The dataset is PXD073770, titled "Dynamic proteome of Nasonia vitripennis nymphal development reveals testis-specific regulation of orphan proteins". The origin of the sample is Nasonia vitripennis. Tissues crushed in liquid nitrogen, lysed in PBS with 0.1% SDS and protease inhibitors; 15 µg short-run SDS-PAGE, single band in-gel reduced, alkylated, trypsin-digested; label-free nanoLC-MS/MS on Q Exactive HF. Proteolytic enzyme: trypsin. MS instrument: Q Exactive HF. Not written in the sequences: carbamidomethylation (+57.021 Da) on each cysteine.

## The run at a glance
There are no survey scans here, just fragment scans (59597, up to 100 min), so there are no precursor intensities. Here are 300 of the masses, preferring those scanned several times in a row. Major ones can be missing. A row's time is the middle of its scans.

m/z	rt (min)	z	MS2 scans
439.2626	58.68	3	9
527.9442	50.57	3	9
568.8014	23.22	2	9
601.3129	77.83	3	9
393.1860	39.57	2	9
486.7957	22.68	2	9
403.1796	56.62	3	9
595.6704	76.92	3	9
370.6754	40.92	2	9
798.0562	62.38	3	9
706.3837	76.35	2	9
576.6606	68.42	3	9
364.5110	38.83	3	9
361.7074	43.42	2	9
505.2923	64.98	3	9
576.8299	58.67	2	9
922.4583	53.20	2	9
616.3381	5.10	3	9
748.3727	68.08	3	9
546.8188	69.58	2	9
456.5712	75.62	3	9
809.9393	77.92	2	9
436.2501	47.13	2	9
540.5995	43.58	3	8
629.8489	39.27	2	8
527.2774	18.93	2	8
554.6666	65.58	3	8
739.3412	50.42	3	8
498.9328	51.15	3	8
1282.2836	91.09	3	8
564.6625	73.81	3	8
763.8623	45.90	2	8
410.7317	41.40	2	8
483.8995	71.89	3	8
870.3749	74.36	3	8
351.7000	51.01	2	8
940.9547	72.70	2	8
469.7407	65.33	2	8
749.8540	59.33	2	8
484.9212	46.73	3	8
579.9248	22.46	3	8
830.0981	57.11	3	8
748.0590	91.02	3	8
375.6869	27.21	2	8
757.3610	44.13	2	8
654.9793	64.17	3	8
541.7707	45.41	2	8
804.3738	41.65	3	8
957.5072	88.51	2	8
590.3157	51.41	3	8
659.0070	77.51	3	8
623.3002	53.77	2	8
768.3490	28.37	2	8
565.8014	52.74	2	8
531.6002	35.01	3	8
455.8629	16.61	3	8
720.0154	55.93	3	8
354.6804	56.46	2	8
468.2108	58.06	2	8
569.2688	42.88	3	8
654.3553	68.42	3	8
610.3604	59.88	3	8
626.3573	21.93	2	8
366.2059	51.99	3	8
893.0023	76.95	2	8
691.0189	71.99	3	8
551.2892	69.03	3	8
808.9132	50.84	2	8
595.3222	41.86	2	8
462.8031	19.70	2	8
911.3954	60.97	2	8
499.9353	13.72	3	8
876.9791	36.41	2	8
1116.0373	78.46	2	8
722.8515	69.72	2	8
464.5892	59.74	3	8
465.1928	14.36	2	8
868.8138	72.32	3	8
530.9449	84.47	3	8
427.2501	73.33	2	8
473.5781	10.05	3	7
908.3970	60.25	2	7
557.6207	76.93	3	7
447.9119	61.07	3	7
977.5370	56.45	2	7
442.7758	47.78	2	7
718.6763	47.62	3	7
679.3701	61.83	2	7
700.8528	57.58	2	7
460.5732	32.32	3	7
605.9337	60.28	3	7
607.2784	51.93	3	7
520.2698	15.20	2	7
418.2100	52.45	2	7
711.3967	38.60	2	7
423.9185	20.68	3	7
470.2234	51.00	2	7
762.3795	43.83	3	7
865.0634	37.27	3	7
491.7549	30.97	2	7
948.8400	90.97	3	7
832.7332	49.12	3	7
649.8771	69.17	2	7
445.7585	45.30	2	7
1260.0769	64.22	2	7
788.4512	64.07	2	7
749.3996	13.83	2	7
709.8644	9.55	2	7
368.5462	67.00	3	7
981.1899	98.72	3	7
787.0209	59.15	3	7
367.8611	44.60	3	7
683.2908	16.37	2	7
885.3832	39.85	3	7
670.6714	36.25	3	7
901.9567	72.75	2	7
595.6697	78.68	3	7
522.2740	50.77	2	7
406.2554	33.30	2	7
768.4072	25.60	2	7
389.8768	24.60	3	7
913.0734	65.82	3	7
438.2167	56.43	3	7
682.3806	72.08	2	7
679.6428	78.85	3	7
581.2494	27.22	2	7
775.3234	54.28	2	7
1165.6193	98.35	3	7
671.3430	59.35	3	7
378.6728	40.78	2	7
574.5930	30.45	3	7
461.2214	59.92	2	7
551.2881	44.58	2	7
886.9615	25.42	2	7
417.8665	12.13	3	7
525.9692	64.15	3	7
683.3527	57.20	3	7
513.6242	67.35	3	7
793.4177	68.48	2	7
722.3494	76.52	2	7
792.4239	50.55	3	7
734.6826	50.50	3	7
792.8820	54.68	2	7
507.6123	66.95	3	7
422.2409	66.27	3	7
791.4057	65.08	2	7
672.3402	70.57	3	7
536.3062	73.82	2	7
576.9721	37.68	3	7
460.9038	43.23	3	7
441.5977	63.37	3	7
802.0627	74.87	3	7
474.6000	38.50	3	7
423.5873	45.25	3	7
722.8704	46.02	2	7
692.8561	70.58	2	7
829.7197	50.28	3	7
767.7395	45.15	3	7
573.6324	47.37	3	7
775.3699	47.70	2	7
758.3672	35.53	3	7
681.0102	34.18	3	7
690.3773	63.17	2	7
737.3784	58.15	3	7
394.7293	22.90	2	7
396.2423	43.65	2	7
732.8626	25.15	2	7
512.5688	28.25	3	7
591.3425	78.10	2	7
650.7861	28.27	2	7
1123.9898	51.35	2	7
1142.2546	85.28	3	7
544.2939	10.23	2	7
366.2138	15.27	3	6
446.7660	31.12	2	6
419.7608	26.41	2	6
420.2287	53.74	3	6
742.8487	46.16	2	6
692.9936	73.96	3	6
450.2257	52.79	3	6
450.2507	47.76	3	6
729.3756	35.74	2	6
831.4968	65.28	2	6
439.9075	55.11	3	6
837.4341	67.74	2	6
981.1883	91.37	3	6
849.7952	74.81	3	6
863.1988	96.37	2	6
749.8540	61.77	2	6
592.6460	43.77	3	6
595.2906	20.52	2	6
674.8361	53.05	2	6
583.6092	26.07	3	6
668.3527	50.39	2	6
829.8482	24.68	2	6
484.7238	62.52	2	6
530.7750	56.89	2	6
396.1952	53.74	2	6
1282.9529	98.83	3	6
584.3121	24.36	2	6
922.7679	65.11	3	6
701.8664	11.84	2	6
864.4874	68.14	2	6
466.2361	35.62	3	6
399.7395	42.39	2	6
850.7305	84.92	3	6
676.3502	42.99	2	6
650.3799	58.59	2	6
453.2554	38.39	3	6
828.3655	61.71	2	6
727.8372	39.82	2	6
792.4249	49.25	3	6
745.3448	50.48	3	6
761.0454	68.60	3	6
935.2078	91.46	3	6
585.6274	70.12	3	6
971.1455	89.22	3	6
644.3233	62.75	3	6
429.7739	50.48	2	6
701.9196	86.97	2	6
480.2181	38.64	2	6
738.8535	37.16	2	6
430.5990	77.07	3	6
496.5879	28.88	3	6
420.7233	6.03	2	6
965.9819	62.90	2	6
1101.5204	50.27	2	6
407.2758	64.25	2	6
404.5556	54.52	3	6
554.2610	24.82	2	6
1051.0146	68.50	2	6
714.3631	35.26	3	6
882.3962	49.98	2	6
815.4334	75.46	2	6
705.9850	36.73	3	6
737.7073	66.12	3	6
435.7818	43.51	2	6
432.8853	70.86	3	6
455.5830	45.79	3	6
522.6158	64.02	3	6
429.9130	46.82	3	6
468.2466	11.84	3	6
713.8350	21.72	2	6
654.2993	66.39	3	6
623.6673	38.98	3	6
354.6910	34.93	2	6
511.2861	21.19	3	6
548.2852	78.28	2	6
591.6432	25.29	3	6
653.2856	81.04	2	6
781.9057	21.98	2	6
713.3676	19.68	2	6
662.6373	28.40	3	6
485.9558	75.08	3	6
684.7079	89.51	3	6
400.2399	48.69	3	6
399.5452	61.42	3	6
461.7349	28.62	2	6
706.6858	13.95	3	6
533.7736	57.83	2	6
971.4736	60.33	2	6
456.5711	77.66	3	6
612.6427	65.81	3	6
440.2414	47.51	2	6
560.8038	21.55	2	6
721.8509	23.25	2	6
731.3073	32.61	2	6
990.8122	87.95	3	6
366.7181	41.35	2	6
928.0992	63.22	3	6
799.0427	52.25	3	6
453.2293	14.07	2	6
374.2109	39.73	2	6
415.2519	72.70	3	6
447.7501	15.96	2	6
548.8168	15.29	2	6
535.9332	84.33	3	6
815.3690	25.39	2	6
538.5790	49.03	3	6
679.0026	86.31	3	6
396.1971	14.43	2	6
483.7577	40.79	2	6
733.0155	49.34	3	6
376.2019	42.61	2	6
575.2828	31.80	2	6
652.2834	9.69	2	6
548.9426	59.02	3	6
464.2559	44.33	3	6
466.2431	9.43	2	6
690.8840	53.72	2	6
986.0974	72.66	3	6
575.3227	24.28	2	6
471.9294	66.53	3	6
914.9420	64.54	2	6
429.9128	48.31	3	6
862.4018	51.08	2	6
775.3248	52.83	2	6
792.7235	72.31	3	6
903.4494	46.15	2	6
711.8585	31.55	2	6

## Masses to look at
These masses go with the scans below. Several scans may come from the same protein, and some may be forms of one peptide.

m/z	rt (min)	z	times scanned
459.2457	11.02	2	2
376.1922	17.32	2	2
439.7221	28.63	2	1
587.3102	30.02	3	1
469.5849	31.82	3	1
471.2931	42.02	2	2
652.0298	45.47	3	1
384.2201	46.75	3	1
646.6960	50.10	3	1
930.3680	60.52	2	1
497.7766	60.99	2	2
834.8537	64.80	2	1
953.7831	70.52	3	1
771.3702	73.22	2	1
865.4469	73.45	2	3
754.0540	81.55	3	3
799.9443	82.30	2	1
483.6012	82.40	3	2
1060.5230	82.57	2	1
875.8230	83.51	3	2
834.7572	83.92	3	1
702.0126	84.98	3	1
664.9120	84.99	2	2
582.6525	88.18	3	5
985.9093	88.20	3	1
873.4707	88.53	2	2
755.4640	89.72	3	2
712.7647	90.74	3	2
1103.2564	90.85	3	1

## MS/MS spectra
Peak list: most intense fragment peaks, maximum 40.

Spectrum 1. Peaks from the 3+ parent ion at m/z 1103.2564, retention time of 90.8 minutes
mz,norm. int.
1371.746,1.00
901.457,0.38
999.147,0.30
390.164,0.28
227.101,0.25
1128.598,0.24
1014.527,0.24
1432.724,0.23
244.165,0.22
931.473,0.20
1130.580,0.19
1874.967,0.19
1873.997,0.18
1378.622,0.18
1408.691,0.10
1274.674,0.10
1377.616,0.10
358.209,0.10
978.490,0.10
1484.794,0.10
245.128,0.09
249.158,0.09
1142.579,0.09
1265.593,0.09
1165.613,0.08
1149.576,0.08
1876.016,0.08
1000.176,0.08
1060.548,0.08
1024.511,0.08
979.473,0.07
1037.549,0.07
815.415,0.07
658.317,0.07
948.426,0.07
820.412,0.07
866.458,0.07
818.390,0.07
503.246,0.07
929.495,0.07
Annotated peaks: 244.165: y2 +PK, 901.457: y8, 1014.527: y9 +L, 1274.674: y11 +FI, 1371.746: y12 +P, 1873.997: y16, 978.490: b10, 1432.724: b15, 1130.580: b12-H2O, 227.101: int(PE), 245.128: int(PF), 358.209: int(LPF), 390.164: int(PEY), 503.246: int(LPEY)
Suggested sequence: SAASYTLGNIAVGNLPEYLPFILSEIEAQPK selected as M+2
How sure: 0.60

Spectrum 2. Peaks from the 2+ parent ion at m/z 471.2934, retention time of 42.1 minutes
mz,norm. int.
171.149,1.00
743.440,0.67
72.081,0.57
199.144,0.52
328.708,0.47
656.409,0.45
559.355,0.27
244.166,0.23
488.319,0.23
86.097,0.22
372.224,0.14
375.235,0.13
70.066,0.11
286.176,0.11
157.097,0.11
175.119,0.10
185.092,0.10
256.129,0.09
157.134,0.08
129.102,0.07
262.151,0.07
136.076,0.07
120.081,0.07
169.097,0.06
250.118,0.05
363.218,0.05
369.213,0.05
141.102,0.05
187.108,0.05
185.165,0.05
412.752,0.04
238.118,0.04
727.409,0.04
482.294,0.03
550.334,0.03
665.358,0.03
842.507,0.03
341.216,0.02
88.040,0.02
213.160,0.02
Annotated peaks: 175.119: y1 +R, 262.151: y2 +S, 375.235: y3 +I, 488.319: y4 +L, 559.355: y5 +A, 656.409: y6 +P, 328.708: y6++, 743.440: y7 +S, 372.224: y7++, 842.507: y8 +V, 199.144: b2 +VV, 286.176: b3 +S, 363.218: y7-H2O++, 412.752: y8-H2O++, 171.149: a2, 141.102: int(PA-CO), 157.097: int(SP-CO), 169.097: int(PA), 185.092: int(SP), 187.108: int(VS), 238.118: int(SPA-H2O), 256.129: int(SPA), 369.213: int(SPAL), 482.294: int(PALIS), 70.066: immonium P, 72.081: immonium V, 86.097: immonium L/I
Suggested sequence: VVSPALISR
How sure: 0.99

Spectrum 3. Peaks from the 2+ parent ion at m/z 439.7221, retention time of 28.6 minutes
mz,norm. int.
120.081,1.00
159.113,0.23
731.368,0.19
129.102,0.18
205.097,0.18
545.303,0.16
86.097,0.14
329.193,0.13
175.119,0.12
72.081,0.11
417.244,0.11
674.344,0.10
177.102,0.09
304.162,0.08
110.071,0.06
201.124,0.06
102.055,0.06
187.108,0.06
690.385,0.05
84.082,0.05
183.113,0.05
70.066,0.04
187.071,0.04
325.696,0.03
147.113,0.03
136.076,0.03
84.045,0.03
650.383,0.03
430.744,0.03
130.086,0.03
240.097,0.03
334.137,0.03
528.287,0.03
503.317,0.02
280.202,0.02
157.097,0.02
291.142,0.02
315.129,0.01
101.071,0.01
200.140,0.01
Annotated peaks: 175.119: y1 +R, 304.162: y2 +E, 417.244: y3 +I, 545.303: y4 +Q, 674.344: y5 +E, 731.368: y6 +G, 205.097: b2 +FG, 334.137: b3 +E, 177.102: a2, 187.071: int(GE), 315.129: int(GEQ), 84.045: immonium E-H2O, 86.097: immonium L/I, 101.071: immonium Q, 102.055: immonium E, 120.081: immonium F
Suggested sequence: FGEQIER
How sure: 0.99

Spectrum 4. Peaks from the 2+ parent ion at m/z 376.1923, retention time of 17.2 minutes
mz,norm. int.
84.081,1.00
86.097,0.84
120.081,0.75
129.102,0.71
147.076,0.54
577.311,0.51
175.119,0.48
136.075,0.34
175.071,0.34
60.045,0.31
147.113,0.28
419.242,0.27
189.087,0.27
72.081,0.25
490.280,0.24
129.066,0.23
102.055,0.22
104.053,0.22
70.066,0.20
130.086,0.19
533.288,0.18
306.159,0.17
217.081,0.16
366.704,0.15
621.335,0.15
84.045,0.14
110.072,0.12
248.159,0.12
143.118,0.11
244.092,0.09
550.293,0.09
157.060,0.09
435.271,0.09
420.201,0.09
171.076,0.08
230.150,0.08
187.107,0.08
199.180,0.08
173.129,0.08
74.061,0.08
Annotated peaks: 175.119: y1 +R, 306.159: y2 +M, 419.242: y3 +L, 490.280: y4 +A, 577.311: y5 +S, 175.071: b2 +SS, 157.060: b2-H2O, 244.092: b3-H2O, 60.045: a1, 147.076: a2, 86.097: immonium L/I, 104.053: immonium M
Suggested sequence: SSSALMR
How sure: 0.99

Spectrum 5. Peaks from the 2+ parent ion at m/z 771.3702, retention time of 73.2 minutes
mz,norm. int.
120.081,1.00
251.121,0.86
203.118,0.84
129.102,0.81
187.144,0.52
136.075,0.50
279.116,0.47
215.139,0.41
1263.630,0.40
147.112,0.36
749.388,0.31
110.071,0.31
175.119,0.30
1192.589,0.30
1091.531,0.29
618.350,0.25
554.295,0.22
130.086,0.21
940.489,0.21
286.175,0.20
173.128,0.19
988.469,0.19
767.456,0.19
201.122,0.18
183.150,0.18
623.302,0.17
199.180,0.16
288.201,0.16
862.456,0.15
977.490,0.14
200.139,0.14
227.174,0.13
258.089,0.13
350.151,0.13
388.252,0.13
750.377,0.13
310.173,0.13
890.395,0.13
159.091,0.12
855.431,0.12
Annotated peaks: 147.112: y1 +K, 388.252: y3 +LQ, 618.350: y5 +TE, 749.388: y6 +M, 862.456: y7 +L, 977.490: y8 +D, 1091.531: y9 +N, 1192.589: y10 +T, 1263.630: y11 +A, 279.116: b2 +FM, 350.151: b3 +A, 129.102: y1-H2O, 130.086: y1-NH3, 623.302: y11-H2O++, 251.121: a2, 120.081: immonium F
Suggested sequence: FMATNDLMTELQK
How sure: 0.99

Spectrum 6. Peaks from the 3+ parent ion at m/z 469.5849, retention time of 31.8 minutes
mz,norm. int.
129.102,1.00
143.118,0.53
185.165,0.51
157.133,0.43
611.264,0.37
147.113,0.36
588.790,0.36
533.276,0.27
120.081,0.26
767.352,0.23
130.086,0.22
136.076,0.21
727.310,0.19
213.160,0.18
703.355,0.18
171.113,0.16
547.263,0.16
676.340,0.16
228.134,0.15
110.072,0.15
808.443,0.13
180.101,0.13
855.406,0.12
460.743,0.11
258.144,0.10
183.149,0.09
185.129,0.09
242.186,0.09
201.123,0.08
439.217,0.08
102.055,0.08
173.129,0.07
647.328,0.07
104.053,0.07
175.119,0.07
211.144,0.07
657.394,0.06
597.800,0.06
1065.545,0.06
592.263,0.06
Annotated peaks: 147.113: y1 +K, 727.310: y6, 855.406: y7 +K, 1065.545: y9 +PL, 533.276: y9++, 597.800: y10++ +E, 647.328: y11++ +V, 213.160: b2 +LV, 129.102: y1-H2O, 130.086: y1-NH3, 588.790: y10-H2O++, 185.165: a2, 102.055: immonium E, 104.053: immonium M
Suggested sequence: LVEPLKSTCTMK
How sure: 0.99

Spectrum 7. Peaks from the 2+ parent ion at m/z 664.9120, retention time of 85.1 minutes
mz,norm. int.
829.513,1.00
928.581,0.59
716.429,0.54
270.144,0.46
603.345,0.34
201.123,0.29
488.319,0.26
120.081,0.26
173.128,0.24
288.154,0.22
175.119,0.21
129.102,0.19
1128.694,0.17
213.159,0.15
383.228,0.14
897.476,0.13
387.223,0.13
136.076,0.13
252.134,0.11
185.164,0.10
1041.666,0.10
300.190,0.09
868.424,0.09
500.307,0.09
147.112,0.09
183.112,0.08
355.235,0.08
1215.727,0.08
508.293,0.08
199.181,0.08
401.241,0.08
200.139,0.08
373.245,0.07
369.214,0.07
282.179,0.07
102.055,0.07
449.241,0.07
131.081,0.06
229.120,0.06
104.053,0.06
Annotated peaks: 175.119: y1 +R, 488.319: y4 +TLV, 603.345: y5 +D, 716.429: y6 +L, 829.513: y7 +L, 928.581: y8 +V, 1041.666: y9 +L, 1128.694: y10 +S, 1215.727: y11 +S, 201.123: b2 +LS, 288.154: b3 +S, 401.241: b4 +L, 500.307: b5 +V, 183.112: b2-H2O, 270.144: b3-H2O, 383.228: b4-H2O, 173.128: a2, 373.245: a4, 185.164: int(LV-CO), 213.159: int(LV), 229.120: int(LD), 282.179: int(SLV-H2O), 300.190: int(SLV), 387.223: int(SSLV)
Suggested sequence: LSSLVLLDTLVR
How sure: 0.99

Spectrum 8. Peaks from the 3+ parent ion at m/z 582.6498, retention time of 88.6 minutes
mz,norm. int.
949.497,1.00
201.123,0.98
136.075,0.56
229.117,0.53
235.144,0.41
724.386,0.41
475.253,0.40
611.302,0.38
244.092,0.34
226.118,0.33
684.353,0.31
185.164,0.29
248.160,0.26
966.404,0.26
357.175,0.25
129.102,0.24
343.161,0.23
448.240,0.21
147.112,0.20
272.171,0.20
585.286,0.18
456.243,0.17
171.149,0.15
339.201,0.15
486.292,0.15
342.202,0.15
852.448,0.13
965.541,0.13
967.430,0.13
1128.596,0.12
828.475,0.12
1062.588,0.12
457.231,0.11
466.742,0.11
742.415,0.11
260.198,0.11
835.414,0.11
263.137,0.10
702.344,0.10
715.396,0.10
Annotated peaks: 147.112: y1 +K, 248.160: y2 +T, 448.240: y4 +AE, 611.302: y5 +Y, 724.386: y6 +L, 852.448: y7 +Q, 949.497: y8 +P, 475.253: y8++, 1062.588: y9 +L, 229.117: b2 +DL, 342.202: b3 +L, 457.231: b4 +D, 585.286: b5 +Q, 684.353: b6 +V, 129.102: y1-H2O, 835.414: y7-NH3, 466.742: y8-NH3++, 201.123: a2, 226.118: int(PQ), 244.092: int(DQ), 339.201: int(LPQ), 343.161: int(DQV), 357.175: int(LDQ), 456.243: int(LDQV), 702.344: int(PQLYAE), 136.075: immonium Y
Suggested sequence: DLLDQVLPQLYAETK
How sure: 0.99
Probably co-isolated: VYEILYHLTQPEIK (3+), giving 260.198: y2, 263.137: b2, 486.292: y4, 715.396: y6, 965.541: y8, 1128.596: y9

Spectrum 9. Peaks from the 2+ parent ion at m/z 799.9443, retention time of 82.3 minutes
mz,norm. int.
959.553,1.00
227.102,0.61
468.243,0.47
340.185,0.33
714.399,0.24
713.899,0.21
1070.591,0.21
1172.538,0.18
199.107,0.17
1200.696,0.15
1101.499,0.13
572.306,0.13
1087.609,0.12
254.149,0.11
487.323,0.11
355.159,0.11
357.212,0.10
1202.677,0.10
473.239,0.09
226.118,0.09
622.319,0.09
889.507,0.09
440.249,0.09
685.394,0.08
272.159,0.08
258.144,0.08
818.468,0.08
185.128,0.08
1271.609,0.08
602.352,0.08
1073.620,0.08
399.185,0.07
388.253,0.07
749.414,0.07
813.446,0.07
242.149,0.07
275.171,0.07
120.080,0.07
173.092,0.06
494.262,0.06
Annotated peaks: 275.171: y2 +QK, 388.253: y3 +I, 487.323: y4 +V, 602.352: y5 +D, 749.414: y6 +F, 959.553: y8 +PL, 1087.609: y9 +Q, 1200.696: y10 +L, 713.899: y12++ +PE, 173.092: b2 +AT, 399.185: b4 +PE, 258.144: y2-NH3, 1070.591: y9-NH3, 494.262: b5-H2O, 622.319: b6-H2O, 242.149: a3, 199.107: int(TP), 226.118: int(QP), 227.102: int(PE), 340.185: int(PEL), 468.243: int(PELQ), 473.239: int(PLFD), 572.306: int(PLFDV), 685.394: int(PLFDVI), 120.080: immonium F, 714.399: y12++ isotope
Suggested sequence: ATPELQPLFDVIQK
How sure: 0.99

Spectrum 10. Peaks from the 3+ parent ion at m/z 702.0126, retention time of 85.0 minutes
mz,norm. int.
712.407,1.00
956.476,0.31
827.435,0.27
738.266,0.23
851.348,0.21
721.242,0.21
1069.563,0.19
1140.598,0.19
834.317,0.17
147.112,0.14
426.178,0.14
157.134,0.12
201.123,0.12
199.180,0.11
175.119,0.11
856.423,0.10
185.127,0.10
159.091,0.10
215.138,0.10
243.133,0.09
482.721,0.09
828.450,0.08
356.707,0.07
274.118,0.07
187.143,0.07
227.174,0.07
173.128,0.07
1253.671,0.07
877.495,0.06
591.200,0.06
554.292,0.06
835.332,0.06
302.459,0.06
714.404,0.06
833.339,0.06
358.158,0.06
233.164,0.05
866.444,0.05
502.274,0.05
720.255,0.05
Annotated peaks: 175.119: y1 +R, 712.407: y6, 356.707: y6++, 827.435: y7 +D, 956.476: y8 +E, 1069.563: y9 +L, 1140.598: y10 +A, 1253.671: y11 +I, 591.200: b5, 738.266: b6 +F, 851.348: b7 +L, 720.255: b6-H2O, 721.242: b6-NH3, 833.339: b7-H2O, 834.317: b7-NH3, 157.134: int(IA-CO), 185.127: int(IA), 199.180: int(LI-CO), 215.138: int(LE-CO), 227.174: int(LI), 243.133: int(LE), 358.158: int(LED)
Suggested sequence: QCMGNFLIALEDPNLNVR
How sure: 0.99

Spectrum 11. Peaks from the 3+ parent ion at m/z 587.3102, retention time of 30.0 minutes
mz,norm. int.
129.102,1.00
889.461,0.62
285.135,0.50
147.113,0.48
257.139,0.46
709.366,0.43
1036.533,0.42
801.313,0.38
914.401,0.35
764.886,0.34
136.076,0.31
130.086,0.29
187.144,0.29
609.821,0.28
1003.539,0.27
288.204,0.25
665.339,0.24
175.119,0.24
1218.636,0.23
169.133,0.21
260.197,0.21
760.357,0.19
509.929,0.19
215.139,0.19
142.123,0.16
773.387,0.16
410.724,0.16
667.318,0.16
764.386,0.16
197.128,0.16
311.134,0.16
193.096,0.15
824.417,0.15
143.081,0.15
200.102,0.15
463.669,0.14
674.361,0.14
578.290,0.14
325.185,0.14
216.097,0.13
Annotated peaks: 175.119: y1 +R, 288.204: y2 +L, 1003.539: y8, 1218.636: y10 +SQ, 609.821: y10++, 709.366: y12++ +AQ, 215.139: b2 +LT, 665.339: y11-NH3++, 764.386: y13-H2O++, 764.886: y13-NH3++, 197.128: b2-H2O, 325.185: b3-H2O, 187.144: a2
Suggested sequence: LTQAQSQLSEEKELR
How sure: 0.90
Probably co-isolated: HFSDGEQIIK (2+), giving 147.113: y1, 260.197: y2, 285.135: b2, 801.313: b7, 889.461: y8, 914.401: b8, 1036.533: y9

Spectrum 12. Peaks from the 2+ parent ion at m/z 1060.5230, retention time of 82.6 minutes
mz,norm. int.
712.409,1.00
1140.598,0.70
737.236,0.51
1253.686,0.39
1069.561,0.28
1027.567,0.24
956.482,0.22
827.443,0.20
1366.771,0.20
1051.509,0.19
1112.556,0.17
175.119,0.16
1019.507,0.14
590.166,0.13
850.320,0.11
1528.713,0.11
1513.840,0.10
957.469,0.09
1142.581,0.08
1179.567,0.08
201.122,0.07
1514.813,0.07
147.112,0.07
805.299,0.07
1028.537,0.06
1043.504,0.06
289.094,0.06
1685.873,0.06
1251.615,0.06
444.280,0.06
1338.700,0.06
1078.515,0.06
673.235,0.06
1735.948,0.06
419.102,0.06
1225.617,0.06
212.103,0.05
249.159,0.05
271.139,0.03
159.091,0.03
Relative to scan 10, the neutral mass is about 16.02 Da heavier. The peaks in common include that scan's y1, y6, y7, y8, y9, y10 and y11.
Annotated peaks: 175.119: y1 +R, 712.409: y6, 827.443: y7 +D, 956.482: y8 +E, 1069.561: y9 +L, 1140.598: y10 +A, 1253.686: y11 +I, 1366.771: y12 +L, 1513.840: y13 +F, 289.094: b2 +QC, 419.102: b3-NH3, 590.166: b5-NH3, 737.236: b6-NH3, 850.320: b7-NH3, 1051.509: parent-H2O++, 212.103: int(PN)
Suggested sequence: QCM(ox)GNFLIALEDPNLNVR
How sure: 0.90

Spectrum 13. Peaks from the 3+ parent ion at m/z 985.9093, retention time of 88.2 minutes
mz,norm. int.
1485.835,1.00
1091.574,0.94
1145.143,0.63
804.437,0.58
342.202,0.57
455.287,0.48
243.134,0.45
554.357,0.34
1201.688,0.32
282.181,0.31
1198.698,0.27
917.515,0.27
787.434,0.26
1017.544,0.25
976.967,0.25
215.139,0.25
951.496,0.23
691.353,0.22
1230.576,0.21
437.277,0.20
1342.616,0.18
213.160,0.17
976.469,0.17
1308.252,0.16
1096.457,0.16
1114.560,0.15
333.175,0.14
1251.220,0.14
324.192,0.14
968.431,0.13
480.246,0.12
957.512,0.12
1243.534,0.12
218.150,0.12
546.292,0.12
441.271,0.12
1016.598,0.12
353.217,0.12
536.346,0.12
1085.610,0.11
Annotated peaks: 333.175: y3 +GEK, 1091.574: y10, 546.292: y10++, 1485.835: y14, 1145.143: y22++, 1201.688: y23++ +L, 1251.220: y24++ +V, 243.134: b2 +EL, 342.202: b3 +V, 455.287: b4 +L, 554.357: b5 +V, 324.192: b3-H2O, 437.277: b4-H2O, 536.346: b5-H2O, 215.139: a2, 213.160: int(LV), 282.181: int(IPA)
Suggested sequence: ELVLVLPGALTNHIPALIPGIQYSLGEK
How sure: 0.90

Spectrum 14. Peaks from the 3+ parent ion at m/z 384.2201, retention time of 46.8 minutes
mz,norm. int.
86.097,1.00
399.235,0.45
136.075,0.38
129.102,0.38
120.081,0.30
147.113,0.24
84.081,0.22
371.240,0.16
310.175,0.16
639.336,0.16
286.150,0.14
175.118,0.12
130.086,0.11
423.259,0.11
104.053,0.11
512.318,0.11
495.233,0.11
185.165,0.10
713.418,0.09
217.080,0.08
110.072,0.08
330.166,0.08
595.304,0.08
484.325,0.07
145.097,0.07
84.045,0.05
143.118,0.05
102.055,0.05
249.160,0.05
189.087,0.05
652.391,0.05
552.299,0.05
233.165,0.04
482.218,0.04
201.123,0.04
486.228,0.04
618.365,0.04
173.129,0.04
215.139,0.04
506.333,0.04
Annotated peaks: 147.113: y1 +K, 310.175: y2 +Y, 423.259: y3 +L, 552.299: y4 +E, 639.336: y5 +S, 286.150: b2 +RE, 399.235: b3 +L, 512.318: b4 +L, 129.102: y1-H2O, 130.086: y1-NH3, 371.240: a3, 484.325: a4, 173.129: int(LS-CO), 189.087: int(SE-CO), 201.123: int(LS), 217.080: int(SE), 330.166: int(LSE), 84.045: immonium E-H2O, 84.081: immonium K-NH3, 86.097: immonium L/I, 102.055: immonium E, 136.075: immonium Y
Suggested sequence: RELLSELYK
How sure: 0.99

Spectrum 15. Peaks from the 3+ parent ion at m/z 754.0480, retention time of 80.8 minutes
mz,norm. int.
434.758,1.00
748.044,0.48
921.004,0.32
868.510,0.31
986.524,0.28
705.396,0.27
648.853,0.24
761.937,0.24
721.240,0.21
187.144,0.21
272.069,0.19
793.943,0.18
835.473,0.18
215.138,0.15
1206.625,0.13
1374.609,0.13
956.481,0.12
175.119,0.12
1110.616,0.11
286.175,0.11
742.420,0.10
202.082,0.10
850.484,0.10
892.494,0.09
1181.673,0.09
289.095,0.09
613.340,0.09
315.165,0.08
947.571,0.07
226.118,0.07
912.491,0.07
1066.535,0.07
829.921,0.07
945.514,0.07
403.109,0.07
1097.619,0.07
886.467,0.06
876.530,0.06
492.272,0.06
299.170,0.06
Against scan 10, this peptide measures about 156.11 Da heavier. Shared peaks include that scan's y1. Moved by the same mass, divided by the ion's charge: that scan's y6 to 868.510 (y7 here), y6++ to 434.758 (y7++ here).
Annotated peaks: 175.119: y1 +R, 868.510: y7, 434.758: y7++, 492.272: y8++ +D, 613.340: y10++ +LE, 648.853: y11++ +A, 705.396: y12++ +I, 761.937: y13++ +L, 835.473: y14++ +F, 892.494: y15++ +N, 921.004: y16++ +G, 986.524: y17++ +M, 1066.535: y18++ +C, 289.095: b2 +QC, 912.491: y16-NH3++, 272.069: b2-NH3, 403.109: b3-NH3, 721.240: b6-NH3, 1374.609: b12-H2O, 748.044: parent-H2O+++
Suggested sequence: QCMGNFLIALEDPNLNVRR
How sure: 0.99

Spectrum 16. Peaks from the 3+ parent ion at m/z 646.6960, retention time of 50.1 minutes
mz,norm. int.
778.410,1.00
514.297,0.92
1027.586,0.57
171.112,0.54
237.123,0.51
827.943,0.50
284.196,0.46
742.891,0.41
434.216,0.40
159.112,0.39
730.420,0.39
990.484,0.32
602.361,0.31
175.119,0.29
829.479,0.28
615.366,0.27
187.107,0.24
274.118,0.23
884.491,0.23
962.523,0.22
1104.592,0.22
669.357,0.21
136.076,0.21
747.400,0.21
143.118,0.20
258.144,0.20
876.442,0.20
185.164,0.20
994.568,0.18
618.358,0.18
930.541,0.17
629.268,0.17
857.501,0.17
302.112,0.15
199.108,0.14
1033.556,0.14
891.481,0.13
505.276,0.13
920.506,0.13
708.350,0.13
Annotated peaks: 175.119: y1 +R, 615.366: y5, 857.501: y7 +NK, 994.568: y8 +H, 669.357: y12++, 742.891: y13++ +F, 778.410: y14++ +A, 827.943: y15++ +V, 884.491: y16++ +L, 171.112: b2 +VA, 284.196: b3 +L, 143.118: a2
Suggested sequence: VALVAFNSAAHNKPMLVR
How sure: 0.99
Probably co-isolated: TYPTVQGVSIAR (2+), giving 602.361: y6, 730.420: y7, 930.541: y9, 1027.586: y10

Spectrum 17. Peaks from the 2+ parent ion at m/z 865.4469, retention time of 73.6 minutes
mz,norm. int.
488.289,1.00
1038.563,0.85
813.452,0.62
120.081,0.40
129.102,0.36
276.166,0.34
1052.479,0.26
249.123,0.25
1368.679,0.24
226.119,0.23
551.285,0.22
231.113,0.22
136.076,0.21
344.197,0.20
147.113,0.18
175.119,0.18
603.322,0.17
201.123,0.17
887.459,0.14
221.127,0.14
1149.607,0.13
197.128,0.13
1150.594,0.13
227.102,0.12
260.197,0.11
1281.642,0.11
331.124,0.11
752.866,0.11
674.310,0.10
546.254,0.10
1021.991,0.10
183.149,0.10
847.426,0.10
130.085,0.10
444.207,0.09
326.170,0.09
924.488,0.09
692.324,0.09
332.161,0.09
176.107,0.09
Annotated peaks: 147.113: y1 +K, 260.197: y2 +L, 488.289: y4 +PM, 603.322: y5 +D, 813.452: y7 +PI, 1038.563: y9 +PQ, 1281.642: y11 +DQ, 1368.679: y12 +S, 249.123: b2 +FT, 692.324: b6, 129.102: y1-H2O, 130.085: y1-NH3, 924.488: y8-NH3, 231.113: b2-H2O, 344.197: b3-H2O, 546.254: b5-H2O, 674.310: b6-H2O, 221.127: a2, 201.123: int(IS), 226.119: int(QP), 326.170: int(PID), 331.124: int(SDQ), 444.207: int(ISDQ), 551.285: int(PQPID), 120.081: immonium F
Suggested sequence: FTISDQPQPIDPMLK
How sure: 0.99

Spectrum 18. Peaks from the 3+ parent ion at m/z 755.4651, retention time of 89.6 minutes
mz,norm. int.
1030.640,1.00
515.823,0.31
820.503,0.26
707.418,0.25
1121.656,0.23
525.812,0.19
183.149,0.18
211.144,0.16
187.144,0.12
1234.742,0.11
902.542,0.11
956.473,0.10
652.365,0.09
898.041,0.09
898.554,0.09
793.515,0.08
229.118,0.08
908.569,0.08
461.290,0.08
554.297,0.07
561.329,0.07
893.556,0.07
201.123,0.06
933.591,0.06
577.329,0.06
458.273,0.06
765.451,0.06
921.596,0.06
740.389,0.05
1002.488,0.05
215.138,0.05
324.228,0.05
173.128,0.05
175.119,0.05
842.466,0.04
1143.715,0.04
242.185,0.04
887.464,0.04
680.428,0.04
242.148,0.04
Annotated peaks: 707.418: y6, 820.503: y7 +L, 933.591: y8 +I, 1030.640: y9 +P, 515.823: y9++, 1143.715: y10 +I, 898.041: y16++, 229.118: b2 +ID, 680.428: b6, 793.515: b7 +L, 461.290: b8++ +Q, 525.812: b9++ +E, 1121.656: b10 +A, 561.329: b10++, 1234.742: b11 +I, 201.123: a2, 183.149: int(PI-CO), 211.144: int(PI), 242.148: int(LQ), 242.185: int(LK), 324.228: int(PIL), 652.365: int(PILQEA)
Suggested sequence: IDLKPILQEAIPILGSFLRK
How sure: 0.99

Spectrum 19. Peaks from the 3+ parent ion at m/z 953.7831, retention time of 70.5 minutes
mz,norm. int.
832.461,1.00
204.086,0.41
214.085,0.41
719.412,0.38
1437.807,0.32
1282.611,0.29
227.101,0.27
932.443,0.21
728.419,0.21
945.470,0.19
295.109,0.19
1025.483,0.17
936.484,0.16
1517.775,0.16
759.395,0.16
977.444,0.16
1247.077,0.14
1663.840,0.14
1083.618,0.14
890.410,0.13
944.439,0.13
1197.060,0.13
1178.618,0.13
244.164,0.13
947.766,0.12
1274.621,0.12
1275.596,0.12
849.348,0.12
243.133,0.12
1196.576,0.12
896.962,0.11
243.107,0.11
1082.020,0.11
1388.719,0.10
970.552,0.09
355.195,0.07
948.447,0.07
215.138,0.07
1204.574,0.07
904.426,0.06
Annotated peaks: 849.348: y7, 977.444: y8 +K, 1204.574: y10 +NI, 1025.483: y17++, 1082.020: y18++ +L, 1196.576: y20++ +ND, 1247.077: y21++ +T, 1282.611: y22++ +A, 295.109: b2 +FM(ox), 932.443: b16-H2O++, 947.766: parent-NH3+++
Suggested sequence: FM(ox)ATNDLMTELQKDNIKLDDDSER selected as M+1
How sure: 0.90

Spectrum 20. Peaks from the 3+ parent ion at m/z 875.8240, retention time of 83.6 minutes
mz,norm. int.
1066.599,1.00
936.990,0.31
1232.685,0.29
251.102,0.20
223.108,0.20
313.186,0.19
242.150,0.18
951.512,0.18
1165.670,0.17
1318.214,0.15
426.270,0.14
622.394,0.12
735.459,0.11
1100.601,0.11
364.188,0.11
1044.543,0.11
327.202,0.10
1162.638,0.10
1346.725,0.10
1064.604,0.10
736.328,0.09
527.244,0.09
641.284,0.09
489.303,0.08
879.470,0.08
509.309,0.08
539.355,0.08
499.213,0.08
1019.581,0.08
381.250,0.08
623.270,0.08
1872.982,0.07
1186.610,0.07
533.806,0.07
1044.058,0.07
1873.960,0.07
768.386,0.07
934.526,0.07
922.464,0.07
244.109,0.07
Annotated peaks: 489.303: y4, 951.512: y8, 1064.604: y9 +L, 1232.685: y11 +PA, 1346.725: y12 +N, 1872.982: y17, 936.990: y17++, 1044.058: y19++ +TI, 1100.601: y20++ +L, 242.150: b3 +AVA, 313.186: b4 +A, 426.270: b5 +L, 539.355: b6 +L, 622.394: b7-H2O, 527.244: int(PDADK), 641.284: int(PDADKN)
Suggested sequence: AVAALLTIPDADKNPALSEFVTQIK
How sure: 0.90

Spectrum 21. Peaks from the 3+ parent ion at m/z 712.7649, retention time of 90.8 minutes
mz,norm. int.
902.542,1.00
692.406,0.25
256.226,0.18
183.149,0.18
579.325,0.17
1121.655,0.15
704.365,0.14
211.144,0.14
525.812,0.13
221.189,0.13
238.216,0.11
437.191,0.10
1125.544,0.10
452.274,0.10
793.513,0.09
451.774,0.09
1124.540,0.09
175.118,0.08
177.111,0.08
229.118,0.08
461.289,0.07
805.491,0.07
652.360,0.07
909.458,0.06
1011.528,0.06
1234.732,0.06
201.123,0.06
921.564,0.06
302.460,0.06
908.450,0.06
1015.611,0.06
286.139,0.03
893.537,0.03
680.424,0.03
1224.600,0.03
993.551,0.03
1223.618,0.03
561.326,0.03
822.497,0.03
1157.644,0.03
Relative to scan 18, this peptide measures about 128.10 Da lighter. The peaks in common include scan 18's b2, b6, b7, b8++, b9++, b10, b10++ and b11. Shifted by that mass, divided by the ion's charge: that scan's y6 to 579.325 (y5 here), y7 to 692.406 (y6 here), y8 to 805.491 (y7 here), y9 to 902.542 (y8 here), y9++ to 451.774 (y8++ here).
Annotated peaks: 175.118: y1 +R, 579.325: y5, 692.406: y6 +L, 805.491: y7 +I, 902.542: y8 +P, 451.774: y8++, 1015.611: y9 +I, 229.118: b2 +ID, 680.424: b6, 793.513: b7 +L, 921.564: b8 +Q, 461.289: b8++, 525.812: b9++ +E, 1121.655: b10 +A, 561.326: b10++, 1234.732: b11 +I, 201.123: a2, 183.149: int(PI-CO), 211.144: int(PI), 652.360: int(PILQEA), 452.274: y8++ isotope
Suggested sequence: IDLKPILQEAIPILGSFLR
How sure: 0.99

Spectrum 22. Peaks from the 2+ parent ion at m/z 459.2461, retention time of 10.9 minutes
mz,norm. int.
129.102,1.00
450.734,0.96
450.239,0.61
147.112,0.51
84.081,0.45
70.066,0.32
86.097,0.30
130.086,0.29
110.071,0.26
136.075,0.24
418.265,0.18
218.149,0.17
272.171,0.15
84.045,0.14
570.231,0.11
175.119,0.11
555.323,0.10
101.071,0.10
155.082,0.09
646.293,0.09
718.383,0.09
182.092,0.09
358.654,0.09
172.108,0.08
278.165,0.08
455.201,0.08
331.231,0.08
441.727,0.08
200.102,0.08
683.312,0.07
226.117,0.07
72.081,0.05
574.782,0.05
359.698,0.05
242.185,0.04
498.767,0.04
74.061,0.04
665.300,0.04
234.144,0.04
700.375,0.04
Annotated peaks: 147.112: y1 +K, 218.149: y2 +A, 331.231: y3 +L, 418.265: y4 +S, 555.323: y5 +H, 278.165: y5++, 718.383: y6 +Y, 359.698: y6++, 200.102: b2 +QA, 129.102: y1-H2O, 130.086: y1-NH3, 700.375: y6-H2O, 182.092: b2-H2O, 570.231: b5-NH3, 683.312: b6-NH3, 101.071: a1, 172.108: a2, 450.239: parent-H2O++, 450.734: parent-NH3++, 84.045: immonium Q-NH3, 84.081: immonium K-NH3, 86.097: immonium L/I, 110.071: immonium H, 136.075: immonium Y
Suggested sequence: QAYHSLAK
How sure: 0.99

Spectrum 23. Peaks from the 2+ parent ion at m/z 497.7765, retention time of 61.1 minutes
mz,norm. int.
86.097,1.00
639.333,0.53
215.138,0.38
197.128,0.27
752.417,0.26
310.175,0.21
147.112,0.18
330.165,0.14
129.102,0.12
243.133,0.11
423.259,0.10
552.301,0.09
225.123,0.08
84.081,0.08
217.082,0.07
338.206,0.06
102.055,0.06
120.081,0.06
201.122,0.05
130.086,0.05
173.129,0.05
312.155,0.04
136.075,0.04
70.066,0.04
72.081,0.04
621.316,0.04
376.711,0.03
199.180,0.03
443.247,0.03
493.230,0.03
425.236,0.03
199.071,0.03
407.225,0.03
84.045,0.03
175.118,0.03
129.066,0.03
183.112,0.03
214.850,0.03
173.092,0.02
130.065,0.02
Against scan 14, the neutral mass is about 156.10 Da lighter. Recurring here: that scan's y1, y2, y3, y4 and y5. Moved by the same mass: scan 14's b3 to 243.133 (b2 here).
Annotated peaks: 147.112: y1 +K, 310.175: y2 +Y, 423.259: y3 +L, 552.301: y4 +E, 639.333: y5 +S, 752.417: y6 +L, 376.711: y6++, 243.133: b2 +EL, 443.247: b4 +LS, 129.102: y1-H2O, 130.086: y1-NH3, 621.316: y5-H2O, 225.123: b2-H2O, 338.206: b3-H2O, 425.236: b4-H2O, 102.055: a1, 215.138: a2, 173.129: int(LS-CO), 183.112: int(LS-H2O), 199.071: int(SE-H2O), 201.122: int(LS), 217.082: int(SE), 312.155: int(LSE-H2O), 330.165: int(LSE), 493.230: int(SELY), 84.045: immonium E-H2O, 84.081: immonium K-NH3, 86.097: immonium L/I, 136.075: immonium Y
Suggested sequence: ELLSELYK
How sure: 0.99

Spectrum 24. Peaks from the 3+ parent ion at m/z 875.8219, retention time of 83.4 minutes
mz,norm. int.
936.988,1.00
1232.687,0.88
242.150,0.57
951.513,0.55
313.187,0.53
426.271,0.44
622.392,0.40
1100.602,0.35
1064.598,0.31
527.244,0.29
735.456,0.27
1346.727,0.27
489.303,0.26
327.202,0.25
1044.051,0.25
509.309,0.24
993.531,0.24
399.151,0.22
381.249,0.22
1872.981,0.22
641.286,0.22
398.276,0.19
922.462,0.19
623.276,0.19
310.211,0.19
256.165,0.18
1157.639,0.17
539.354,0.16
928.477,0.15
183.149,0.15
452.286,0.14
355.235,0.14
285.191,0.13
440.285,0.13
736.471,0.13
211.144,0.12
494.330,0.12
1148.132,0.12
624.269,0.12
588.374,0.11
Same precursor as scan 20 and at about the same time. Shared peaks include that scan's y8, y9, y11, y12, y17, y17++, y19++ and y20++.
Annotated peaks: 489.303: y4, 588.374: y5 +V, 951.513: y8 +SEF, 1064.598: y9 +L, 1232.687: y11 +PA, 1346.727: y12 +N, 1872.981: y17, 936.988: y17++, 993.531: y18++ +I, 1044.051: y19++ +T, 1100.602: y20++ +L, 242.150: b3 +AVA, 313.187: b4 +A, 426.271: b5 +L, 539.354: b6 +L, 928.477: y17-NH3++, 1148.132: y21-H2O++, 622.392: b7-H2O, 285.191: a4, 398.276: a5, 183.149: int(IP-CO), 211.144: int(IP), 256.165: int(AAL), 355.235: int(VAAL), 399.151: int(PDAD), 527.244: int(PDADK), 641.286: int(PDADKN)
Suggested sequence: AVAALLTIPDADKNPALSEFVTQIK
How sure: 0.99

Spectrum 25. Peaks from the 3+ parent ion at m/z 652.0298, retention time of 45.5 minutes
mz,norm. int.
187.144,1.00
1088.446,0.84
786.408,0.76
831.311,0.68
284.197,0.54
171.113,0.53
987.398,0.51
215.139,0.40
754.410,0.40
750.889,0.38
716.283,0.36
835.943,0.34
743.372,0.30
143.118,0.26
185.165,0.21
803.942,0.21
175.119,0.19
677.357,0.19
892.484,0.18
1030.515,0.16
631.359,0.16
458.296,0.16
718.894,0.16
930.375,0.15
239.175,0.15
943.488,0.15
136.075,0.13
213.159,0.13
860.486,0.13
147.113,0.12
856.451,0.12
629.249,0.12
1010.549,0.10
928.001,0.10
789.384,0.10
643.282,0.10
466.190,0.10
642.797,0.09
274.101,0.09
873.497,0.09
Compared with scan 16, the neutral mass is about 16.00 Da heavier. Recurring here: scan 16's b2, b3 and y1. Shifted by that mass, divided by the ion's charge: that scan's y5 to 631.359, y8 to 1010.549, y12++ to 677.357, y13++ to 750.889, y14++ to 786.408.
Annotated peaks: 175.119: y1 +R, 631.359: y5, 1010.549: y8 +HNK, 677.357: y12++, 750.889: y13++ +F, 786.408: y14++ +A, 835.943: y15++ +V, 892.484: y16++ +L, 928.001: y17++ +A, 171.113: b2 +VA, 284.197: b3 +L, 718.894: y13-CH4SO++, 754.410: y14-CH4SO++, 803.942: y15-CH4SO++, 860.486: y16-CH4SO++, 856.451: b9-NH3, 143.118: a2
Suggested sequence: VALVAFNSAAHNKPM(ox)LVR
How sure: 0.99

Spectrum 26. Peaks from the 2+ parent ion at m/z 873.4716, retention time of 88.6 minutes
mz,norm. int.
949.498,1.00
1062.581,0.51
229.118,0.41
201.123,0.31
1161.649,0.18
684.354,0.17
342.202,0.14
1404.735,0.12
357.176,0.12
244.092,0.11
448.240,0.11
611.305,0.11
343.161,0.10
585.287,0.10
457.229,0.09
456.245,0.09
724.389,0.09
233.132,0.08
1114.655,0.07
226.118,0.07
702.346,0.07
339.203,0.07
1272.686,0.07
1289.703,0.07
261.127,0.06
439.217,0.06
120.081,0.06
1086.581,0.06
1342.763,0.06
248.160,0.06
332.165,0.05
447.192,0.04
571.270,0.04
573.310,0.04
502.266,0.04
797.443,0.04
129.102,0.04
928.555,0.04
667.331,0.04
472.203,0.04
Same neutral mass as scan 8, at another charge and at about the same time. Shared peaks include that scan's b5, b6, y2, y4, y5, y6, y8 and y9.
Annotated peaks: 248.160: y2 +TK, 448.240: y4 +AE, 611.305: y5 +Y, 724.389: y6 +L, 949.498: y8 +PQ, 1062.581: y9 +L, 1161.649: y10 +V, 1289.703: y11 +Q, 1404.735: y12 +D, 229.118: b2 +DL, 342.202: b3 +L, 457.229: b4 +D, 585.287: b5 +Q, 684.354: b6 +V, 797.443: b7 +L, 129.102: y1-H2O, 1272.686: y11-NH3, 439.217: b4-H2O, 667.331: b6-NH3, 201.123: a2, 226.118: int(PQ), 244.092: int(DQ), 339.203: int(LPQ), 343.161: int(DQV), 357.176: int(LDQ), 456.245: int(LDQV), 502.266: int(PQLY), 702.346: int(PQLYAE)
Suggested sequence: DLLDQVLPQLYAETK
How sure: 0.99

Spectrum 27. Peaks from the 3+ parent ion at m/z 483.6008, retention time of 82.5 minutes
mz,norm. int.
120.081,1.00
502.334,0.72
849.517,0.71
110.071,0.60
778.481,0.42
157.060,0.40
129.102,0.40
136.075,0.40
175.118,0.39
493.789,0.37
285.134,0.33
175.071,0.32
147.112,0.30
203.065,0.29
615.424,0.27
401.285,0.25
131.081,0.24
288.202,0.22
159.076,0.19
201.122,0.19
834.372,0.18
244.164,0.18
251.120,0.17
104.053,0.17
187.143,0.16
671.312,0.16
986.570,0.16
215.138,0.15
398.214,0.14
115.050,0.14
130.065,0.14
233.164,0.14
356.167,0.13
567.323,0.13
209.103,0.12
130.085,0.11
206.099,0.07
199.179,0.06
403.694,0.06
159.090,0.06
Annotated peaks: 175.118: y1 +R, 288.202: y2 +L, 401.285: y3 +L, 502.334: y4 +T, 615.424: y5 +I, 778.481: y6 +Y, 849.517: y7 +A, 986.570: y8 +H, 493.789: y8++, 567.323: y9++ +F, 203.065: b2 +SD, 671.312: b6, 834.372: b7 +Y, 175.071: a2, 187.143: int(IT-CO), 209.103: int(HA), 215.138: int(IT), 285.134: int(FH), 356.167: int(FHA), 398.214: int(IFH), 110.071: immonium H, 120.081: immonium F, 136.075: immonium Y
Suggested sequence: SDIFHAYITLLR
How sure: 0.99

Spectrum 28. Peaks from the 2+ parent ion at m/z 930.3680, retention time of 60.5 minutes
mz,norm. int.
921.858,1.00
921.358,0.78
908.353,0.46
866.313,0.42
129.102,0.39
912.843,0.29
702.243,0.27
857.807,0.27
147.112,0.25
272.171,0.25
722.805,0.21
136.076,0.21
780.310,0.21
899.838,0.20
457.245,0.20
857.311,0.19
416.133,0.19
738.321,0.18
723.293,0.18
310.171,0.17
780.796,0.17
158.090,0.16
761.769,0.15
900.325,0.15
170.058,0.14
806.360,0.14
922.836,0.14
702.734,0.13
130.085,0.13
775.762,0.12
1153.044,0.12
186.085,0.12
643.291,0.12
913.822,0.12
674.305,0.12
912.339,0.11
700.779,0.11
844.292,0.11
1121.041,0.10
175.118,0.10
Annotated peaks: no ion series assigned
Suggested sequence: no reliable match

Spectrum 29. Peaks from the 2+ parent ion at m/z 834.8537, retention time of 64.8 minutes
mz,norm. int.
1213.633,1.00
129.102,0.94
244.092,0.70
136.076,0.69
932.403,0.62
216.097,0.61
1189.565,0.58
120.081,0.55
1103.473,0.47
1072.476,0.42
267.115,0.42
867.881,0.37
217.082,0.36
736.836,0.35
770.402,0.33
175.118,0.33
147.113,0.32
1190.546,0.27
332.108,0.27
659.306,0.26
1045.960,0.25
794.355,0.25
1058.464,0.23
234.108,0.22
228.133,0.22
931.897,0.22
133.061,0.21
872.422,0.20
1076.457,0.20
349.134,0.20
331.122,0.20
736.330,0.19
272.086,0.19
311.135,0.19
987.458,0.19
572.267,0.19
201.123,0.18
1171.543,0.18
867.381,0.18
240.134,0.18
Annotated peaks: 234.108: y2 +QS, 349.134: y3 +D, 1076.457: b11, 216.097: y2-H2O, 217.082: y2-NH3, 331.122: y3-H2O, 332.108: y3-NH3, 1171.543: b12-H2O
Suggested sequence: DSTGGSLNETNLMDQS
How sure: 0.60

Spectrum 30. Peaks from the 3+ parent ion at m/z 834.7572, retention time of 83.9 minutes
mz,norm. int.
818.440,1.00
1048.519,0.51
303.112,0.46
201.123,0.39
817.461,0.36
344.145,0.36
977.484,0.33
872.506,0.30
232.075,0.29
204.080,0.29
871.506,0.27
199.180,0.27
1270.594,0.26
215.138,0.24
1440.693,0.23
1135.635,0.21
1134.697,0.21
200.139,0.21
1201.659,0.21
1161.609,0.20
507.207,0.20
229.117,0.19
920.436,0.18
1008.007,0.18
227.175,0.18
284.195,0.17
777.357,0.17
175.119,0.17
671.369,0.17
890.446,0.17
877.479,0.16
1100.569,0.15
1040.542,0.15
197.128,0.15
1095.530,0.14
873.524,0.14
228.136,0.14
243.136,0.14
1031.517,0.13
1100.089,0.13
Annotated peaks: no ion series assigned
Suggested sequence: no confident match

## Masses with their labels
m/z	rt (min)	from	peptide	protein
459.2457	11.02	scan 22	QAYHSLAK	TATA-binding protein interacting (TIP20) domain-containing protein (A0A7M7G789)
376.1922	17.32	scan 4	SSSALMR	TATA-binding protein interacting (TIP20) domain-containing protein (A0A7M7G789)
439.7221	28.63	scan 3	FGEQIER	TATA-binding protein interacting (TIP20) domain-containing protein (A0A7M7G789)
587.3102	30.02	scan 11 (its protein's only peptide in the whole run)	LTQAQSQLSEEKELR	BRCA1-associated protein (A0A7M7G455) (rests on one peptide)
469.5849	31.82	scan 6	LVEPLKSTCTMK	TATA-binding protein interacting (TIP20) domain-containing protein (A0A7M7G789)
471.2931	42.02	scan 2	VVSPALISR	TATA-binding protein interacting (TIP20) domain-containing protein (A0A7M7G789)
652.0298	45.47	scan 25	VALVAFNSAAHNKPM(ox)LVR	TATA-binding protein interacting (TIP20) domain-containing protein (A0A7M7G789)
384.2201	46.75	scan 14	RELLSELYK	TATA-binding protein interacting (TIP20) domain-containing protein (A0A7M7G789)
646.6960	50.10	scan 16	VALVAFNSAAHNKPMLVR	TATA-binding protein interacting (TIP20) domain-containing protein (A0A7M7G789)
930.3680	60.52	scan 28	unknown	-
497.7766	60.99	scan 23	ELLSELYK	TATA-binding protein interacting (TIP20) domain-containing protein (A0A7M7G789)
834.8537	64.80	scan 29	DSTGGSLNETNLMDQS (uncertain)	TATA-binding protein interacting (TIP20) domain-containing protein (A0A7M7G789), if the peptide is right
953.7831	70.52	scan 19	FM(ox)ATNDLMTELQKDNIKLDDDSER selected as M+1	TATA-binding protein interacting (TIP20) domain-containing protein (A0A7M7G789)
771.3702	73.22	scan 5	FMATNDLMTELQK	TATA-binding protein interacting (TIP20) domain-containing protein (A0A7M7G789)
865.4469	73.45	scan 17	FTISDQPQPIDPMLK	TATA-binding protein interacting (TIP20) domain-containing protein (A0A7M7G789)
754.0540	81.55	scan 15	QCMGNFLIALEDPNLNVRR	TATA-binding protein interacting (TIP20) domain-containing protein (A0A7M7G789)
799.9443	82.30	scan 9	ATPELQPLFDVIQK	TATA-binding protein interacting (TIP20) domain-containing protein (A0A7M7G789)
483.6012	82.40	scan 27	SDIFHAYITLLR	TATA-binding protein interacting (TIP20) domain-containing protein (A0A7M7G789)
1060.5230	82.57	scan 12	QCM(ox)GNFLIALEDPNLNVR	TATA-binding protein interacting (TIP20) domain-containing protein (A0A7M7G789)
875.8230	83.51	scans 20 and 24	AVAALLTIPDADKNPALSEFVTQIK	TATA-binding protein interacting (TIP20) domain-containing protein (A0A7M7G789)
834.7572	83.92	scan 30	unknown	-
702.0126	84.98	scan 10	QCMGNFLIALEDPNLNVR	TATA-binding protein interacting (TIP20) domain-containing protein (A0A7M7G789)
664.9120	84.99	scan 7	LSSLVLLDTLVR	TATA-binding protein interacting (TIP20) domain-containing protein (A0A7M7G789)
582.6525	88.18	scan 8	DLLDQVLPQLYAETK	TATA-binding protein interacting (TIP20) domain-containing protein (A0A7M7G789)
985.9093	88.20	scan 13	ELVLVLPGALTNHIPALIPGIQYSLGEK	TATA-binding protein interacting (TIP20) domain-containing protein (A0A7M7G789)
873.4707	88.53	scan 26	DLLDQVLPQLYAETK	TATA-binding protein interacting (TIP20) domain-containing protein (A0A7M7G789)
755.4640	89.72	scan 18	IDLKPILQEAIPILGSFLRK	TATA-binding protein interacting (TIP20) domain-containing protein (A0A7M7G789)
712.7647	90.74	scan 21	IDLKPILQEAIPILGSFLR	TATA-binding protein interacting (TIP20) domain-containing protein (A0A7M7G789)
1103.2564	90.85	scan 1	SAASYTLGNIAVGNLPEYLPFILSEIEAQPK selected as M+2 (uncertain)	TATA-binding protein interacting (TIP20) domain-containing protein (A0A7M7G789), if the peptide is right

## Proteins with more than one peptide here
- Scans 2, 3, 4, 5, 6, 7, 8, 9, 10, 12, 13, 14, 15, 16, 17, 18, 19, 20, 21, 22, 23, 24, 25, 26 and 27: 21 peptides of TATA-binding protein interacting (TIP20) domain-containing protein (A0A7M7G789). These scans cover residues 24-47, 247-253, 366-383, 393-404, 461-488, 643-662, 669-680, 793-800, 979-985, 994-1060, 1148-1159 and 1182-1220 of its 1236 residues. Scans 1 and 29 may belong here too.